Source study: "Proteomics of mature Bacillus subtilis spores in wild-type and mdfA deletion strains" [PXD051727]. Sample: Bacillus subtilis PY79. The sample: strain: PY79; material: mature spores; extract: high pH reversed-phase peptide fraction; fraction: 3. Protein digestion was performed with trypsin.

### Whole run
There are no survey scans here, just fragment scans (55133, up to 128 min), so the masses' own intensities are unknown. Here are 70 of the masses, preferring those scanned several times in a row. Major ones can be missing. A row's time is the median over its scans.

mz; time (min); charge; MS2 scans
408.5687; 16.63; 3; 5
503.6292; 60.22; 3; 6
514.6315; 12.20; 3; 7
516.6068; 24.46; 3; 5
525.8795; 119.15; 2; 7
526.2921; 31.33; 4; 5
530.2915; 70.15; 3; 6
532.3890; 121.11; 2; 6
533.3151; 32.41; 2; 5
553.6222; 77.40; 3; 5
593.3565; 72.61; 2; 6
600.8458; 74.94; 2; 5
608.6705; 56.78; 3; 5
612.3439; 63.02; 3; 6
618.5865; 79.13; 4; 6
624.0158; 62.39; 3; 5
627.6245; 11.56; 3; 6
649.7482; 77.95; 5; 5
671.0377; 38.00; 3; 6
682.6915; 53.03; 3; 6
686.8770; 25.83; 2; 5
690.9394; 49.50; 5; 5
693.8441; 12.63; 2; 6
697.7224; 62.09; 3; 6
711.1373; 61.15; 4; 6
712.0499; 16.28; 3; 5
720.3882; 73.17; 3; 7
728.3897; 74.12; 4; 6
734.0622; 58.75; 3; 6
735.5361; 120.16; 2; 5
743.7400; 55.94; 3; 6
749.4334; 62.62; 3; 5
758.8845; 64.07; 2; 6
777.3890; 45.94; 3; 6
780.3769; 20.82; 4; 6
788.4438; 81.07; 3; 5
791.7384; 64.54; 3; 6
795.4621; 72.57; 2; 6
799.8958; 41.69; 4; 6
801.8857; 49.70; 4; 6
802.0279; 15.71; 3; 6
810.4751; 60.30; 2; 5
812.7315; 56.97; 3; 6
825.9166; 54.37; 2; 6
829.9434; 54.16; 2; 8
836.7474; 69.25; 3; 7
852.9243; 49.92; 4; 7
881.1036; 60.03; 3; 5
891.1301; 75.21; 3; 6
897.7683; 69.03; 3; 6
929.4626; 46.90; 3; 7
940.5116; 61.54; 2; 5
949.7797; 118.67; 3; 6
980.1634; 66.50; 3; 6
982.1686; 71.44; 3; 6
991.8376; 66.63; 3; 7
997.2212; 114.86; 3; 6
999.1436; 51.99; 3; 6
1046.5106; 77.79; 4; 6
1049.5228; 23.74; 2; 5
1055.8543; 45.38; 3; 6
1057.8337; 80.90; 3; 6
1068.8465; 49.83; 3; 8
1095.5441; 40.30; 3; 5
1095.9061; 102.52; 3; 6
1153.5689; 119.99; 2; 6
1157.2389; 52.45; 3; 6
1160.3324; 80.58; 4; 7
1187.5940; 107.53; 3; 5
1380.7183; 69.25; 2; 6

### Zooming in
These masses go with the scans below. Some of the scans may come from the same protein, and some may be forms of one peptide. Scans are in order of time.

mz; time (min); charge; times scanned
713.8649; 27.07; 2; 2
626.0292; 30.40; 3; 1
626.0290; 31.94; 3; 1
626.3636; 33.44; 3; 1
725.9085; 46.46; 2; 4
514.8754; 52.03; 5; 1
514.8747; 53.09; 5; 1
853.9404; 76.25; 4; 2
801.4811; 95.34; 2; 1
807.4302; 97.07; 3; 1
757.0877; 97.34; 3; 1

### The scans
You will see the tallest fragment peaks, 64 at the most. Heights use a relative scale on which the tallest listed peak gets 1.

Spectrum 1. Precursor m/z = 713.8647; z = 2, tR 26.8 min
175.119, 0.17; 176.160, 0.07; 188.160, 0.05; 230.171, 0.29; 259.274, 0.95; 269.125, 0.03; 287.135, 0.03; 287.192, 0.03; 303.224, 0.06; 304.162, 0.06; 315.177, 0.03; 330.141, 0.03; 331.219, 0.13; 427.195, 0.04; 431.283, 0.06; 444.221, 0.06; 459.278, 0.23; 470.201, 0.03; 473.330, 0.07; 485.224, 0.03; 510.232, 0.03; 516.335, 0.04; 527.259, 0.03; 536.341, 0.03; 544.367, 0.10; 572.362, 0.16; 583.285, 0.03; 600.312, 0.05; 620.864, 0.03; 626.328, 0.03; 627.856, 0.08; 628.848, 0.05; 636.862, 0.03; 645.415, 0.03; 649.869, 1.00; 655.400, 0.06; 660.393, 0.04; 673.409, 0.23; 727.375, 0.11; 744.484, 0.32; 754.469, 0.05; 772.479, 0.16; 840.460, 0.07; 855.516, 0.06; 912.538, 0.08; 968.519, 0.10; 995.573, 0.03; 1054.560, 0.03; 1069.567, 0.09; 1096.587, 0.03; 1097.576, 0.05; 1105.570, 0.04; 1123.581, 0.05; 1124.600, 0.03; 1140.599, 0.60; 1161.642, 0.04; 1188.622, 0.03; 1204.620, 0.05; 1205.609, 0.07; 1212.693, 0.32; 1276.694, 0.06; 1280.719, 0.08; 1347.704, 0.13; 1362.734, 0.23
Matched peaks: 175.12 is y1 +R | 304.16 is y2 +E | 331.22 is b1 +(+229.16)-T | 459.28 is b2 +Q | 572.36 is b3 +I | 673.41 is b4 +T | 772.48 is b5 +V | 1123.58 is b8 +M(+15.99)GM(+15.99) | 287.14 is y2-NH3 | 444.22 is y4-CH4SO | 655.40 is b4-H2O | 754.47 is b5-H2O | 855.52 is b6-CH4SO | 912.54 is b7-CH4SO | 1105.57 is b8-H2O | 1188.62 is b9-CH4SO | 303.22 is a1 | 431.28 is a2 | 544.37 is a3 | 645.42 is a4 | 744.48 is a5 | 230.17 is cleaved tag
Candidates, best first:
- (+229.16)-TQITVM(+15.99)GM(+15.99)ER - 0.99
Protein: Lactate utilization protein B (lutB, O07021)

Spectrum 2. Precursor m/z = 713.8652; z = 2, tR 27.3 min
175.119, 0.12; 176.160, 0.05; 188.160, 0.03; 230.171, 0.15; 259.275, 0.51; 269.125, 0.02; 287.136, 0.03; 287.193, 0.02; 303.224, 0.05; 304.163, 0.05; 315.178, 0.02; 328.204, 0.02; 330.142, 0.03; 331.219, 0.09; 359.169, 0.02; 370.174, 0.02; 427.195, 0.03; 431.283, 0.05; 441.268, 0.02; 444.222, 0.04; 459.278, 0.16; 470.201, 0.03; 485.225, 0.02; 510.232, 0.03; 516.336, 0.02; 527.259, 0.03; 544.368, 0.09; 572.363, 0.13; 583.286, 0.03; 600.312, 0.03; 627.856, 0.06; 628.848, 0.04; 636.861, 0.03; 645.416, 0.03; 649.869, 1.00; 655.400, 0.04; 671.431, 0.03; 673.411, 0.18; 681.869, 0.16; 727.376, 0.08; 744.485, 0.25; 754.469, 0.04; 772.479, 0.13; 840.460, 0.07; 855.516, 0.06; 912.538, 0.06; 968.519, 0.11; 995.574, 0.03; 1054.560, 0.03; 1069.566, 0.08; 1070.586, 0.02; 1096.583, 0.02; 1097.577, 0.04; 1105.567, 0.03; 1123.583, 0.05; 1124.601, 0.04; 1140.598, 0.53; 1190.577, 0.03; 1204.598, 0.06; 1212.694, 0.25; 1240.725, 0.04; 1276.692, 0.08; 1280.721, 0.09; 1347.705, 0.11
Same precursor as scan 1. Shared peaks include scan 1's b1, b2, b3, b4, b5, b8, y1 and y2.
Matched peaks: 175.12 is y1 +R | 304.16 is y2 +E | 331.22 is b1 +(+229.16)-T | 459.28 is b2 +Q | 572.36 is b3 +I | 673.41 is b4 +T | 772.48 is b5 +V | 1123.58 is b8 +M(+15.99)GM(+15.99) | 287.14 is y2-NH3 | 444.22 is y4-CH4SO | 441.27 is b2-H2O | 655.40 is b4-H2O | 754.47 is b5-H2O | 855.52 is b6-CH4SO | 912.54 is b7-CH4SO | 1105.57 is b8-H2O | 303.22 is a1 | 431.28 is a2 | 544.37 is a3 | 645.42 is a4 | 744.49 is a5 | 681.87 is p-CH4SO²⁺ | 230.17 is cleaved tag
Candidates, best first:
- (+229.16)-TQITVM(+15.99)GM(+15.99)ER - 0.99
Protein: Lactate utilization protein B (lutB, O07021)

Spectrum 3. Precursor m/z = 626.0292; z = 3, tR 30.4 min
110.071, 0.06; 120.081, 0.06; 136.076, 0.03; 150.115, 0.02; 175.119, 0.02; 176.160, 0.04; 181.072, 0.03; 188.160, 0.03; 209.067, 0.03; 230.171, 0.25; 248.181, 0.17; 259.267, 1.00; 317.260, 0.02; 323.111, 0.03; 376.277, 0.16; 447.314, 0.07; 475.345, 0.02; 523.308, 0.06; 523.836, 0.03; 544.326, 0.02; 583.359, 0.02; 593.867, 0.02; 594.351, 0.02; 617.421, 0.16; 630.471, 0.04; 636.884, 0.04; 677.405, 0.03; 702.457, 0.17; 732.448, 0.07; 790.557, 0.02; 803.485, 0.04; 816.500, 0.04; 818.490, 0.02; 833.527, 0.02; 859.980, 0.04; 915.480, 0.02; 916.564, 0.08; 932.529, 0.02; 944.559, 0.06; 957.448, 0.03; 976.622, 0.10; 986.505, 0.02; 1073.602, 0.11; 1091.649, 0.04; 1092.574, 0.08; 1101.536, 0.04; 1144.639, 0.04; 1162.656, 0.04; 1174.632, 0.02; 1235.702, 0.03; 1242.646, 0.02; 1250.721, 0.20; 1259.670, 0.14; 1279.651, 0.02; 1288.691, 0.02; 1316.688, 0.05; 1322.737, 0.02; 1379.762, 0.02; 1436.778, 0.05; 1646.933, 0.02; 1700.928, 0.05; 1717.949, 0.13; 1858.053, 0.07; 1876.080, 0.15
Matched peaks: 376.28 is y1 +K(+229.16) | 447.31 is y2 +A | 617.42 is y4 +GL | 732.45 is y5 +D | 803.49 is y6 +A | 932.53 is y7 +E | 1174.63 is y9 +NQ | 702.46 is b2 +(+229.16)-K(+229.16)D | 816.50 is b3 +N | 944.56 is b4 +Q | 1073.60 is b5 +E | 1144.64 is b6 +A | 1259.67 is b7 +D | 1316.69 is b8 +G | 1242.65 is b7-NH3 | 916.56 is a4 | 1288.69 is a8 | 1876.08 is p | 230.17 is cleaved tag
Candidates, best first:
- (+229.16)-K(+229.16)DNQEADGLAK(+229.16) - 0.99
Protein: Uncharacterized protein YpeP (ypeP, P54164)

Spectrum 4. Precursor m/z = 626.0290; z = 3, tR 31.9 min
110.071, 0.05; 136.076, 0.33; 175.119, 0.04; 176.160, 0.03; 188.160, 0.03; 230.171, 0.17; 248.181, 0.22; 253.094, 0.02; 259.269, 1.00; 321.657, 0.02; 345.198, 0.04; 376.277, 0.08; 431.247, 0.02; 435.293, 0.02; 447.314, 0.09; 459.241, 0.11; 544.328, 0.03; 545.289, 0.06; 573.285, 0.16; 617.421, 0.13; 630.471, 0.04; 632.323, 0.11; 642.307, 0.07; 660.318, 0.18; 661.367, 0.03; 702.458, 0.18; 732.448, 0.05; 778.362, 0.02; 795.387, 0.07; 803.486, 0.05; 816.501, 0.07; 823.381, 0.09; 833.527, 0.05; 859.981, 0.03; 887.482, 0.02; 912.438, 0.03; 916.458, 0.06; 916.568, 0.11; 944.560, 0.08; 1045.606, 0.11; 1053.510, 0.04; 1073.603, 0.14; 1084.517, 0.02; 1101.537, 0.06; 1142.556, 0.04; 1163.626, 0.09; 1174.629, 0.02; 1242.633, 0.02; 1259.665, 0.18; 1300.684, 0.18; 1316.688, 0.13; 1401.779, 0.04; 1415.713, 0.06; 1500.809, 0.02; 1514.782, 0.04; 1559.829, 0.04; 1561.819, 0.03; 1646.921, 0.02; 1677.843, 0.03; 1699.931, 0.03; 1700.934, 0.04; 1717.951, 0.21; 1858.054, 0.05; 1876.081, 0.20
The same precursor as scan 3, but 2 min later. The peaks in common include that scan's b7, b8, y1, y2, y4, y5, y6 and y9.
Matched peaks: 376.28 is y1 +K(+229.16) | 447.31 is y2 +A | 617.42 is y4 +GL | 732.45 is y5 +D | 803.49 is y6 +A | 1174.63 is y9 +NQE | 702.46 is b2 +(+229.16)-K(+229.16)D | 816.50 is b3 +N | 944.56 is b4 +Q | 1073.60 is b5 +E | 1259.67 is b7 +AD | 1316.69 is b8 +G | 1500.81 is b10 +LA | 1242.63 is b7-NH3 | 916.57 is a4 | 1045.61 is a5 | 1876.08 is p | 230.17 is cleaved tag
Candidates, best first:
- (+229.16)-K(+229.16)DNQEADGLAK(+229.16) - 0.98
Protein: Uncharacterized protein YpeP (ypeP, P54164)

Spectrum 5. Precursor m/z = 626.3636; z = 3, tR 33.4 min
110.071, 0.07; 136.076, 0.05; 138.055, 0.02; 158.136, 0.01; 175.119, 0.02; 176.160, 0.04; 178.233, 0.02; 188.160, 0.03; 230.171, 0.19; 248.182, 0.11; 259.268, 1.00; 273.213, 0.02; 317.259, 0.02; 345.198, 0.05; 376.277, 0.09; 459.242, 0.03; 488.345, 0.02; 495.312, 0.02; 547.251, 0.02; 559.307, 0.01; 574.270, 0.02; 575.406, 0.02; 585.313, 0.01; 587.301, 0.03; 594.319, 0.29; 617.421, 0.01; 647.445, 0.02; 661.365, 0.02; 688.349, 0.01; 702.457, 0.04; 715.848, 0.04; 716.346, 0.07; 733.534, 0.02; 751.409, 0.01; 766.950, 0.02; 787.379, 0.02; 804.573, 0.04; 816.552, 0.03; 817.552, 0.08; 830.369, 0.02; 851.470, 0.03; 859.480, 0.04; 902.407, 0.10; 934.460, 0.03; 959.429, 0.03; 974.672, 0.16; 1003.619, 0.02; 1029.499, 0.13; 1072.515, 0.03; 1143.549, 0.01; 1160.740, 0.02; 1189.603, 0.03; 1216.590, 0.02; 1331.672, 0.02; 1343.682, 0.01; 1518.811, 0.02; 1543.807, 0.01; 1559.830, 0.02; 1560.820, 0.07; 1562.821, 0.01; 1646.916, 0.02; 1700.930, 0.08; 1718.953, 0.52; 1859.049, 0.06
Matched peaks: 376.28 is y1 +K(+229.16) | 733.53 is y2 +K(+229.16) | 804.57 is y3 +A | 974.67 is y5 +GL | 1160.74 is y7 +AD | 345.20 is b1 +(+229.16)-D | 459.24 is b2 +N | 587.30 is b3 +Q | 716.35 is b4 +E | 787.38 is b5 +A | 902.41 is b6 +D | 959.43 is b7 +G | 1072.52 is b8 +L | 1143.55 is b9 +A | 559.31 is a3 | 688.35 is a4 | 230.17 is cleaved tag
Candidates, best first:
- (+229.16)-DNQEADGLAK(+229.16)K(+229.16) picked at isotope +1 - 0.99
Protein: Uncharacterized protein YpeP (ypeP, P54164)

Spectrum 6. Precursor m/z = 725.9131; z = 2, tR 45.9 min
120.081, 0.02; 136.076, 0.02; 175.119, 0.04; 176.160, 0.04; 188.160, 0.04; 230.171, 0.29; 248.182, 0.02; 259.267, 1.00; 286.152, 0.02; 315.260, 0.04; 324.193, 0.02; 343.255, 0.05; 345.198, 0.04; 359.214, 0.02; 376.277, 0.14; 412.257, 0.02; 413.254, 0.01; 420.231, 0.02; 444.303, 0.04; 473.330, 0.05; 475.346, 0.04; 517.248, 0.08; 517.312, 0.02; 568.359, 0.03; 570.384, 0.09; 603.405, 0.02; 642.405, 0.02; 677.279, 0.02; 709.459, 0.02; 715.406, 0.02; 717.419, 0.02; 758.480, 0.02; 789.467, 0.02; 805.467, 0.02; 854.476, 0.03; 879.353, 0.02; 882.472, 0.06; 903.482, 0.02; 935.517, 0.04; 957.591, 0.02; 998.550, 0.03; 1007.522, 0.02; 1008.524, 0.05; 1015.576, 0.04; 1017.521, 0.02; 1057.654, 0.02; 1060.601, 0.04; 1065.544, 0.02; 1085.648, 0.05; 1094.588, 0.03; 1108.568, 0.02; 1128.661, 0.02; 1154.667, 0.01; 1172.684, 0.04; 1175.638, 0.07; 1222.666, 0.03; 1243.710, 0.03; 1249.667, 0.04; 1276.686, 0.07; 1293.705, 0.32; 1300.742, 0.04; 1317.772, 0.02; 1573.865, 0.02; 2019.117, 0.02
Matched peaks: 175.12 is y1 +R | 517.31 is y4 +TIQ | 1007.52 is y8 | 1108.57 is y9 +T | 343.26 is b1 +(+229.16)-L | 444.30 is b2 +T | 642.41 is b4 +PT | 805.47 is b5 +Y | 286.15 is y2-NH3 | 315.26 is a1 | 136.08 is imm. Y | 230.17 is cleaved tag
Candidates, best first:
- (+229.16)-LTPTYETIQR - 0.90
Protein: Uncharacterized protein YpeP (ypeP, P54164)

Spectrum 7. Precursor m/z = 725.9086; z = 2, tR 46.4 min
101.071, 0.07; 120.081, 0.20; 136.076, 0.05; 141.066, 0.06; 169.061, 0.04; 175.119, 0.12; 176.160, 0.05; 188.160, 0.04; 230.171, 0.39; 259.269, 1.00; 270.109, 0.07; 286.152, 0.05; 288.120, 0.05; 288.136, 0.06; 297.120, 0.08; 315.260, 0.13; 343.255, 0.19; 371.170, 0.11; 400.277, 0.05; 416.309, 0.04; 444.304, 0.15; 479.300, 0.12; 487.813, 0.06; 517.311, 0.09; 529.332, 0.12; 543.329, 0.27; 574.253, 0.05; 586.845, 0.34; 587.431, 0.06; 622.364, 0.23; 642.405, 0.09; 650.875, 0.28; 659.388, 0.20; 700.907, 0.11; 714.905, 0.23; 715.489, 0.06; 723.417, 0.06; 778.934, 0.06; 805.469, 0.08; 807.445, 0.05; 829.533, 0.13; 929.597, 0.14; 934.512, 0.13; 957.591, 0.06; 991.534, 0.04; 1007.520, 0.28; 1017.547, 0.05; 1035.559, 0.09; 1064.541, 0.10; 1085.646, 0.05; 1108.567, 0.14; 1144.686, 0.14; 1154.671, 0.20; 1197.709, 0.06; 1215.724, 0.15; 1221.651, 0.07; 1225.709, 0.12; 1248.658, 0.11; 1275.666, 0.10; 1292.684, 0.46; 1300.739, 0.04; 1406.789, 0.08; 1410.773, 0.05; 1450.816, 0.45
The same precursor as scan 6. Recurring here: scan 6's b1, b2, b4, b5, y1, y4, y8 and y9.
Matched peaks: 175.12 is y1 +R | 517.31 is y4 +TIQ | 1007.52 is y8 | 1108.57 is y9 +T | 343.26 is b1 +(+229.16)-L | 444.30 is b2 +T | 642.41 is b4 +PT | 805.47 is b5 +Y | 934.51 is b6 +E | 1035.56 is b7 +T | 286.15 is y2-NH3 | 1017.55 is b7-H2O | 315.26 is a1 | 416.31 is a2 | 1450.82 is p | 101.07 is imm. Q | 136.08 is imm. Y | 230.17 is cleaved tag
Candidates, best first:
- (+229.16)-LTPTYETIQR - 0.99
Protein: Uncharacterized protein YpeP (ypeP, P54164)

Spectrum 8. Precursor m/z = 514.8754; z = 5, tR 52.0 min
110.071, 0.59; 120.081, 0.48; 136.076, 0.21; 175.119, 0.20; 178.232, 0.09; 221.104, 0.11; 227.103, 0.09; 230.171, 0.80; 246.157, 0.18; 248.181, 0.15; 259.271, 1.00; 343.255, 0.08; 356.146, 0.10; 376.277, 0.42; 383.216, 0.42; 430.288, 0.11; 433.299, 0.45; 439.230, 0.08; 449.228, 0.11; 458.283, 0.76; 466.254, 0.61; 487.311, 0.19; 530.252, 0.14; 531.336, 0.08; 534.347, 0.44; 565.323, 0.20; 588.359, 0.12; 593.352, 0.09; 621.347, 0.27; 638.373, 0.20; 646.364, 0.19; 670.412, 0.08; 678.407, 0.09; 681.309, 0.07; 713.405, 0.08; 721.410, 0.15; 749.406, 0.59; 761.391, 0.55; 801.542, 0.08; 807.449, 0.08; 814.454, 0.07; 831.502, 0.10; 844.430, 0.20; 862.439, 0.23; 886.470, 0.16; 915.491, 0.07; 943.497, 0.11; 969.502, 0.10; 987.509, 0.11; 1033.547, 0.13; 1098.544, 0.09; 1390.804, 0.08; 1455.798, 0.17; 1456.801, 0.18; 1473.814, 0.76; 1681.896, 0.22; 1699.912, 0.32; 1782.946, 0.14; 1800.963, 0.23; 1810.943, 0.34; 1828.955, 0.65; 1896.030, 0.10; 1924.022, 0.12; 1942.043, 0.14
Matched peaks: 175.12 is y1 +R | 246.16 is y2 +A | 383.22 is y3 +H | 530.25 is y4 +M(+15.99) | 343.26 is b1 +(+229.16)-L | 458.28 is b2 +D | 621.35 is b3 +Y | 749.41 is b4 +Q | 886.47 is b5 +H | 987.51 is b6 +T | 1473.81 is b8 +EK(+229.16) | 1699.91 is b10 +PE | 1828.96 is b11 +E | 1942.04 is b12 +L | 466.25 is y4-CH4SO | 565.32 is y5-CH4SO | 678.41 is y6-CH4SO | 807.45 is y7-CH4SO | 1033.55 is y9-CH4SO | 1390.80 is y10-CH4SO | 969.50 is b6-H2O | 1098.54 is b7-H2O | 1455.80 is b8-H2O | 1456.80 is b8-NH3 | 1681.90 is b10-H2O | 1810.94 is b11-H2O | 1924.02 is b12-H2O | 430.29 is a2 | 593.35 is a3 | 721.41 is a4 | 1800.96 is a11 | 227.10 is PE internal | 356.15 is PEE internal | 487.31 is EK(+229.16) internal | 588.36 is TEK(+229.16) internal | 713.41 is EK(+229.16)PE internal | 110.07 is imm. H | 136.08 is imm. Y | 230.17 is cleaved tag
Candidates, best first:
- (+229.16)-LDYQHTEK(+229.16)PEELVM(+15.99)HAR - 0.99
Protein: Lactate utilization protein B (lutB, O07021)
Probable co-eluting peptide: (+229.16)-SLTDDTFTGK(+229.16), charge 3, m/z 514.95; its peaks: 376.28 is y1 | 433.30 is y2 | 531.34 is b3 | 534.35 is y3 | 646.36 is b4 | 761.39 is b5 | 862.44 is b6

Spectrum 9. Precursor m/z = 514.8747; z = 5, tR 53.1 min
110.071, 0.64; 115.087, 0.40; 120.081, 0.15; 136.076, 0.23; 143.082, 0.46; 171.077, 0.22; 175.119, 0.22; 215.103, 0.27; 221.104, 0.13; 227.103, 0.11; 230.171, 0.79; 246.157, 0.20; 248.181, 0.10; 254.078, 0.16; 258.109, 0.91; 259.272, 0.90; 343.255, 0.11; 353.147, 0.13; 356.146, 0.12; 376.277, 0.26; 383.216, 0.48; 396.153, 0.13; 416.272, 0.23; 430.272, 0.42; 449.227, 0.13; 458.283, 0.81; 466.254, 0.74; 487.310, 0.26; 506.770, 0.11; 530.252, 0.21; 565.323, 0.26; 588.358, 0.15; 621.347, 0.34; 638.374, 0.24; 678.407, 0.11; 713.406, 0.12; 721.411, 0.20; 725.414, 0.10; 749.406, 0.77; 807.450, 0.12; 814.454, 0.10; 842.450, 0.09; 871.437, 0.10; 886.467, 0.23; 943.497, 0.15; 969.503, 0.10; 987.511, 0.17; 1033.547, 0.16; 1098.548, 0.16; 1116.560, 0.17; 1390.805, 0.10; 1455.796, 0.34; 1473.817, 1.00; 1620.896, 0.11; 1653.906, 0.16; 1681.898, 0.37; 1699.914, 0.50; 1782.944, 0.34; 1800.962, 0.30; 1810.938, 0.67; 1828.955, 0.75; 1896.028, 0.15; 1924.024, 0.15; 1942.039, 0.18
Same precursor as scan 8. Recurring here: scan 8's b8, b10, b11, b12, y1, y2, y3 and y4.
Matched peaks: 175.12 is y1 +R | 246.16 is y2 +A | 383.22 is y3 +H | 530.25 is y4 +M(+15.99) | 343.26 is b1 +(+229.16)-L | 458.28 is b2 +D | 621.35 is b3 +Y | 749.41 is b4 +Q | 886.47 is b5 +H | 987.51 is b6 +T | 1116.56 is b7 +E | 1473.82 is b8 +K(+229.16) | 1699.91 is b10 +PE | 1828.96 is b11 +E | 1942.04 is b12 +L | 466.25 is y4-CH4SO | 565.32 is y5-CH4SO | 678.41 is y6-CH4SO | 807.45 is y7-CH4SO | 1033.55 is y9-CH4SO | 1390.81 is y10-CH4SO | 1620.90 is y12-CH4SO | 969.50 is b6-H2O | 1098.55 is b7-H2O | 1455.80 is b8-H2O | 1681.90 is b10-H2O | 1810.94 is b11-H2O | 1924.02 is b12-H2O | 721.41 is a4 | 1800.96 is a11 | 227.10 is PE internal | 356.15 is PEE internal | 487.31 is EK(+229.16) internal | 588.36 is TEK(+229.16) internal | 713.41 is EK(+229.16)PE internal | 725.41 is HTEK(+229.16) internal | 110.07 is imm. H | 136.08 is imm. Y | 230.17 is cleaved tag
Candidates, best first:
- (+229.16)-LDYQHTEK(+229.16)PEELVM(+15.99)HAR - 0.99
Protein: Lactate utilization protein B (lutB, O07021)

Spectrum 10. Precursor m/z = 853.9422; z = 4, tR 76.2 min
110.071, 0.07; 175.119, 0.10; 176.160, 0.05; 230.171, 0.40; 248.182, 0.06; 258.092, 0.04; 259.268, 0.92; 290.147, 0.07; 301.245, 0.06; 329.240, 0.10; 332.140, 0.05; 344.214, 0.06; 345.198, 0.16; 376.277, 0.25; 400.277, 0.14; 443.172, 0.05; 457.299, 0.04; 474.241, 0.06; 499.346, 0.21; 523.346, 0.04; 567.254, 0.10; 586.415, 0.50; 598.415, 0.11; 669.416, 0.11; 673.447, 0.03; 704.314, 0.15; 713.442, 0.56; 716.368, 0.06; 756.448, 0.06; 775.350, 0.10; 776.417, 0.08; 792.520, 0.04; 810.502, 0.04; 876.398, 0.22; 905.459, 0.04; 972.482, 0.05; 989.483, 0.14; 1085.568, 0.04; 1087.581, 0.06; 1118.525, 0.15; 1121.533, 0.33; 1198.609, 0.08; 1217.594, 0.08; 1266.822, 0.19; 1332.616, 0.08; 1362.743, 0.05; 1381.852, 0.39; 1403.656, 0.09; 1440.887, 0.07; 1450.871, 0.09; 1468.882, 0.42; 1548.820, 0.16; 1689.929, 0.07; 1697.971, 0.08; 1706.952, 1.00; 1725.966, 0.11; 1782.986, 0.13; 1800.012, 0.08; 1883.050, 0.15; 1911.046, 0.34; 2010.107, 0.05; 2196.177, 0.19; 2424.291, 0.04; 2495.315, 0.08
Matched peaks: 175.12 is y1 +R | 290.15 is y2 +D | 567.25 is y4 +YN | 704.31 is y5 +H | 775.35 is y6 +A | 876.40 is y7 +T | 989.48 is y8 +I | 1118.53 is y9 +E | 1217.59 is y10 +V | 1332.62 is y11 +D | 1403.66 is y12 +A | 329.24 is b1 +(+229.16)-V | 400.28 is b2 +A | 499.35 is b3 +V | 598.42 is b4 +V | 713.44 is b5 +D | 810.50 is b6 +P | 1266.82 is b8 +VK(+229.16) | 1381.85 is b9 +D | 1468.88 is b10 +S | 1725.97 is b12 +PC(+57.02) | 1782.99 is b13 +G | 1911.05 is b14 +Q | 2010.11 is b15 +V | 2196.18 is b17 +AD | 2424.29 is b19 +VE | 1450.87 is b10-H2O | 301.25 is a1 | 1440.89 is a10 | 1697.97 is a12 | 1883.05 is a14 | 258.09 is PC(+57.02) internal | 443.17 is PC(+57.02)GQ internal | 669.42 is DPVK(+229.16) internal | 756.45 is PVK(+229.16)DS internal | 110.07 is imm. H | 230.17 is cleaved tag
Candidates, best first:
- (+229.16)-VAVVDPVK(+229.16)DSPC(+57.02)GQVADVEITAHYNDR - 0.99
Protein: N5-carboxyaminoimidazole ribonucleotide synthase (purK, P12045)

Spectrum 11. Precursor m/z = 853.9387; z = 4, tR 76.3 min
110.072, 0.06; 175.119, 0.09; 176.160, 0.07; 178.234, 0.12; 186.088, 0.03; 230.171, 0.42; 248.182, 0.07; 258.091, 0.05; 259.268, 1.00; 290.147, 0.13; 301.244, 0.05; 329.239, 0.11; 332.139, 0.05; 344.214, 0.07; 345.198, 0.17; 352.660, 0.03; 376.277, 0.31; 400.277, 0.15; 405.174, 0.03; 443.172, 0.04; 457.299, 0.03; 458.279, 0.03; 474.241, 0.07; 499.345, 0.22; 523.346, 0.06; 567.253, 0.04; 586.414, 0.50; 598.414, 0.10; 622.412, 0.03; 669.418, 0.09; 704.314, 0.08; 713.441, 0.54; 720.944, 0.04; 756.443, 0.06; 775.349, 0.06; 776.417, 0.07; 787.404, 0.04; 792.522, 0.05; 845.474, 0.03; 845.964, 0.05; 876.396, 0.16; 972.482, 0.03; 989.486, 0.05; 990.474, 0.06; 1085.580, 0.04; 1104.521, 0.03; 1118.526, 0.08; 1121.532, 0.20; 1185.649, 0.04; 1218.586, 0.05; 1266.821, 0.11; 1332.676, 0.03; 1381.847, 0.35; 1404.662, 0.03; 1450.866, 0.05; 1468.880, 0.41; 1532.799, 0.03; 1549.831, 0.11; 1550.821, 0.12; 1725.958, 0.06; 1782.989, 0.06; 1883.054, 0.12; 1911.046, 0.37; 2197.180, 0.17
Same precursor as scan 10 and at about the same time. Shared peaks include scan 10's y1, y2, y4, y5, y6, y7, y8 and y9.
Matched peaks: 175.12 is y1 +R | 290.15 is y2 +D | 567.25 is y4 +YN | 704.31 is y5 +H | 352.66 is y5²⁺ | 775.35 is y6 +A | 876.40 is y7 +T | 989.49 is y8 +I | 1118.53 is y9 +E | 329.24 is b1 +(+229.16)-V | 400.28 is b2 +A | 499.35 is b3 +V | 598.41 is b4 +V | 713.44 is b5 +D | 1266.82 is b8 +PVK(+229.16) | 1381.85 is b9 +D | 1468.88 is b10 +S | 1725.96 is b12 +PC(+57.02) | 1782.99 is b13 +G | 1911.05 is b14 +Q | 1450.87 is b10-H2O | 301.24 is a1 | 1883.05 is a14 | 186.09 is GQ internal | 258.09 is PC(+57.02) internal | 443.17 is PC(+57.02)GQ internal | 669.42 is DPVK(+229.16) internal | 756.44 is PVK(+229.16)DS internal | 110.07 is imm. H | 230.17 is cleaved tag
Candidates, best first:
- (+229.16)-VAVVDPVK(+229.16)DSPC(+57.02)GQVADVEITAHYNDR - 0.90
Protein: N5-carboxyaminoimidazole ribonucleotide synthase (purK, P12045)

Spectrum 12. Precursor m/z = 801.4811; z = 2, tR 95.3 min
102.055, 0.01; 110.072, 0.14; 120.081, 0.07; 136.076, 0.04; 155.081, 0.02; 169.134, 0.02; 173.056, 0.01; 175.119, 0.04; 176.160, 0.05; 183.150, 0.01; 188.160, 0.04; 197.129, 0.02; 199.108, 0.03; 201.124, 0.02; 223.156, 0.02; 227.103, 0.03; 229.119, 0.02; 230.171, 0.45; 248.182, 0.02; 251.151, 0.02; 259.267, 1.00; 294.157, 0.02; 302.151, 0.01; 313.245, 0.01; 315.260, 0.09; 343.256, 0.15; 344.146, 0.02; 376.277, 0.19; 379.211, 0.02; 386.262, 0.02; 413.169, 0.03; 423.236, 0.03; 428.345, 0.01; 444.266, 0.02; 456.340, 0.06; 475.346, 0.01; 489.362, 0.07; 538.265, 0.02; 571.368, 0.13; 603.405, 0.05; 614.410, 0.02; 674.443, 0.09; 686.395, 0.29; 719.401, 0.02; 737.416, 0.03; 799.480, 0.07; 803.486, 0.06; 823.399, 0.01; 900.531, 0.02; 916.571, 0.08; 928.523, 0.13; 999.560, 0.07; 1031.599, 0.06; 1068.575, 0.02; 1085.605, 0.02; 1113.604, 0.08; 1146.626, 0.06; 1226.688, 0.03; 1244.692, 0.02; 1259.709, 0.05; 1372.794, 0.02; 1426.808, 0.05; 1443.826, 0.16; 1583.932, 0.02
Matched peaks: 376.28 is y1 +K(+229.16) | 489.36 is y2 +L | 603.41 is y3 +N | 674.44 is y4 +A | 803.49 is y5 +E | 916.57 is y6 +I | 1031.60 is y7 +D | 1146.63 is y8 +D | 1259.71 is y9 +L | 343.26 is b1 +(+229.16)-L | 456.34 is b2 +L | 571.37 is b3 +D | 686.40 is b4 +D | 799.48 is b5 +I | 928.52 is b6 +E | 999.56 is b7 +A | 1113.60 is b8 +N | 1226.69 is b9 +L | 315.26 is a1 | 428.35 is a2 | 900.53 is a6 | 1085.61 is a8 | 201.12 is LD-CO internal | 229.12 is LD internal | 344.15 is LDD internal | 102.06 is imm. E | 230.17 is cleaved tag
Candidates, best first:
- (+229.16)-LLDDIEANLK(+229.16) - 0.99
Protein: HTH-type transcriptional regulator GlvR (glvR, P54717)

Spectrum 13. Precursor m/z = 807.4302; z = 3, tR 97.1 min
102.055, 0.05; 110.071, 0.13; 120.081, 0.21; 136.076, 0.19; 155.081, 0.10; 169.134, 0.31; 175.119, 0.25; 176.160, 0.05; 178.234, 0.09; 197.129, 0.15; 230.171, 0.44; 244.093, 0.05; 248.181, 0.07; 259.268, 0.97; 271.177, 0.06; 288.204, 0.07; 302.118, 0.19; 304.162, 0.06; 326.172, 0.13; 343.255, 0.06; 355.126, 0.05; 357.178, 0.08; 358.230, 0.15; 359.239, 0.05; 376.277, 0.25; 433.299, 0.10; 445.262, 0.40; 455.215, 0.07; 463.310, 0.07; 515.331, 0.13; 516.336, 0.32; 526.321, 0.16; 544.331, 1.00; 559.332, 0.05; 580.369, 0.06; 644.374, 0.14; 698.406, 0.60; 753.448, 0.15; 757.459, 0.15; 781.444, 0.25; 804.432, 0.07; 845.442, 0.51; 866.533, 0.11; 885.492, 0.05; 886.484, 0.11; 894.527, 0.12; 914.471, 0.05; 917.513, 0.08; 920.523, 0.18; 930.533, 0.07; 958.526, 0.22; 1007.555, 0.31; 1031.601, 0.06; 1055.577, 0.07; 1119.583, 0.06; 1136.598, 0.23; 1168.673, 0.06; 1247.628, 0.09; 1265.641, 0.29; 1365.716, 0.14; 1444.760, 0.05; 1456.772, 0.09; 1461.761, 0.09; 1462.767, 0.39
Matched peaks: none made
Candidates, best first: none found

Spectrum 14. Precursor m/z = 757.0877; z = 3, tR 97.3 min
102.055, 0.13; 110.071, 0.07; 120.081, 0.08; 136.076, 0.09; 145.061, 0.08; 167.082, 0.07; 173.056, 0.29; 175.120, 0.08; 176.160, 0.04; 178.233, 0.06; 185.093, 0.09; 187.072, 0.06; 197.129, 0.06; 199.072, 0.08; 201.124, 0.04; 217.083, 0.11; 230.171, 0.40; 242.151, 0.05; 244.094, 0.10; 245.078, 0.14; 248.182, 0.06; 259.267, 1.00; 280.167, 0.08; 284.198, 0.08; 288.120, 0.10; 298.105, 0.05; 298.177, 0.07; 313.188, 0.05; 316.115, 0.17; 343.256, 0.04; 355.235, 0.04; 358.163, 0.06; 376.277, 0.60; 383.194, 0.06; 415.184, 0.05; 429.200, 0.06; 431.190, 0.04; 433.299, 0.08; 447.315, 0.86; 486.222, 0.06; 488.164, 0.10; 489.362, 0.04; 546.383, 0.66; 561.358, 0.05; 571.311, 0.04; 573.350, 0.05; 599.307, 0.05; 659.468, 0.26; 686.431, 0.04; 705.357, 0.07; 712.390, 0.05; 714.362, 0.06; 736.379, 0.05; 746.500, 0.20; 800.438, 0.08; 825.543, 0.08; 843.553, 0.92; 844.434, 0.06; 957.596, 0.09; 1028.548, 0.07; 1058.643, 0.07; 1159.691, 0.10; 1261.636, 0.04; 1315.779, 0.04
Matched peaks: none made
Candidates, best first: unknown

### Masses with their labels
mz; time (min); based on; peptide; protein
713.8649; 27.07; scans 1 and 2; (+229.16)-TQITVM(+15.99)GM(+15.99)ER; lutB
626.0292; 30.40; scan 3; (+229.16)-K(+229.16)DNQEADGLAK(+229.16); ypeP
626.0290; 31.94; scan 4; (+229.16)-K(+229.16)DNQEADGLAK(+229.16); ypeP
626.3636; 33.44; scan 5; (+229.16)-DNQEADGLAK(+229.16)K(+229.16) picked at isotope +1; ypeP
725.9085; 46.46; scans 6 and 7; (+229.16)-LTPTYETIQR; ypeP
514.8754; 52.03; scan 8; (+229.16)-LDYQHTEK(+229.16)PEELVM(+15.99)HAR; lutB
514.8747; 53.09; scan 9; (+229.16)-LDYQHTEK(+229.16)PEELVM(+15.99)HAR; lutB
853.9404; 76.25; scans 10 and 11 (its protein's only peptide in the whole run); (+229.16)-VAVVDPVK(+229.16)DSPC(+57.02)GQVADVEITAHYNDR; purK (rests on one peptide)
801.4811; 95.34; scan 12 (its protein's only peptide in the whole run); (+229.16)-LLDDIEANLK(+229.16); glvR (rests on one peptide)
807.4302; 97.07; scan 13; unknown; -
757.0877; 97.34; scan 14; unknown; -

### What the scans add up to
- Scans 1, 2, 8 and 9: 2 peptides of Lactate utilization protein B (lutB, O07021). These scans cover residues 174-190 and 235-244 of its 479 residues.
- Scans 3, 4, 5, 6 and 7: 3 peptides of Uncharacterized protein YpeP (ypeP, P54164). These scans cover residues 183-204 of its 226 residues.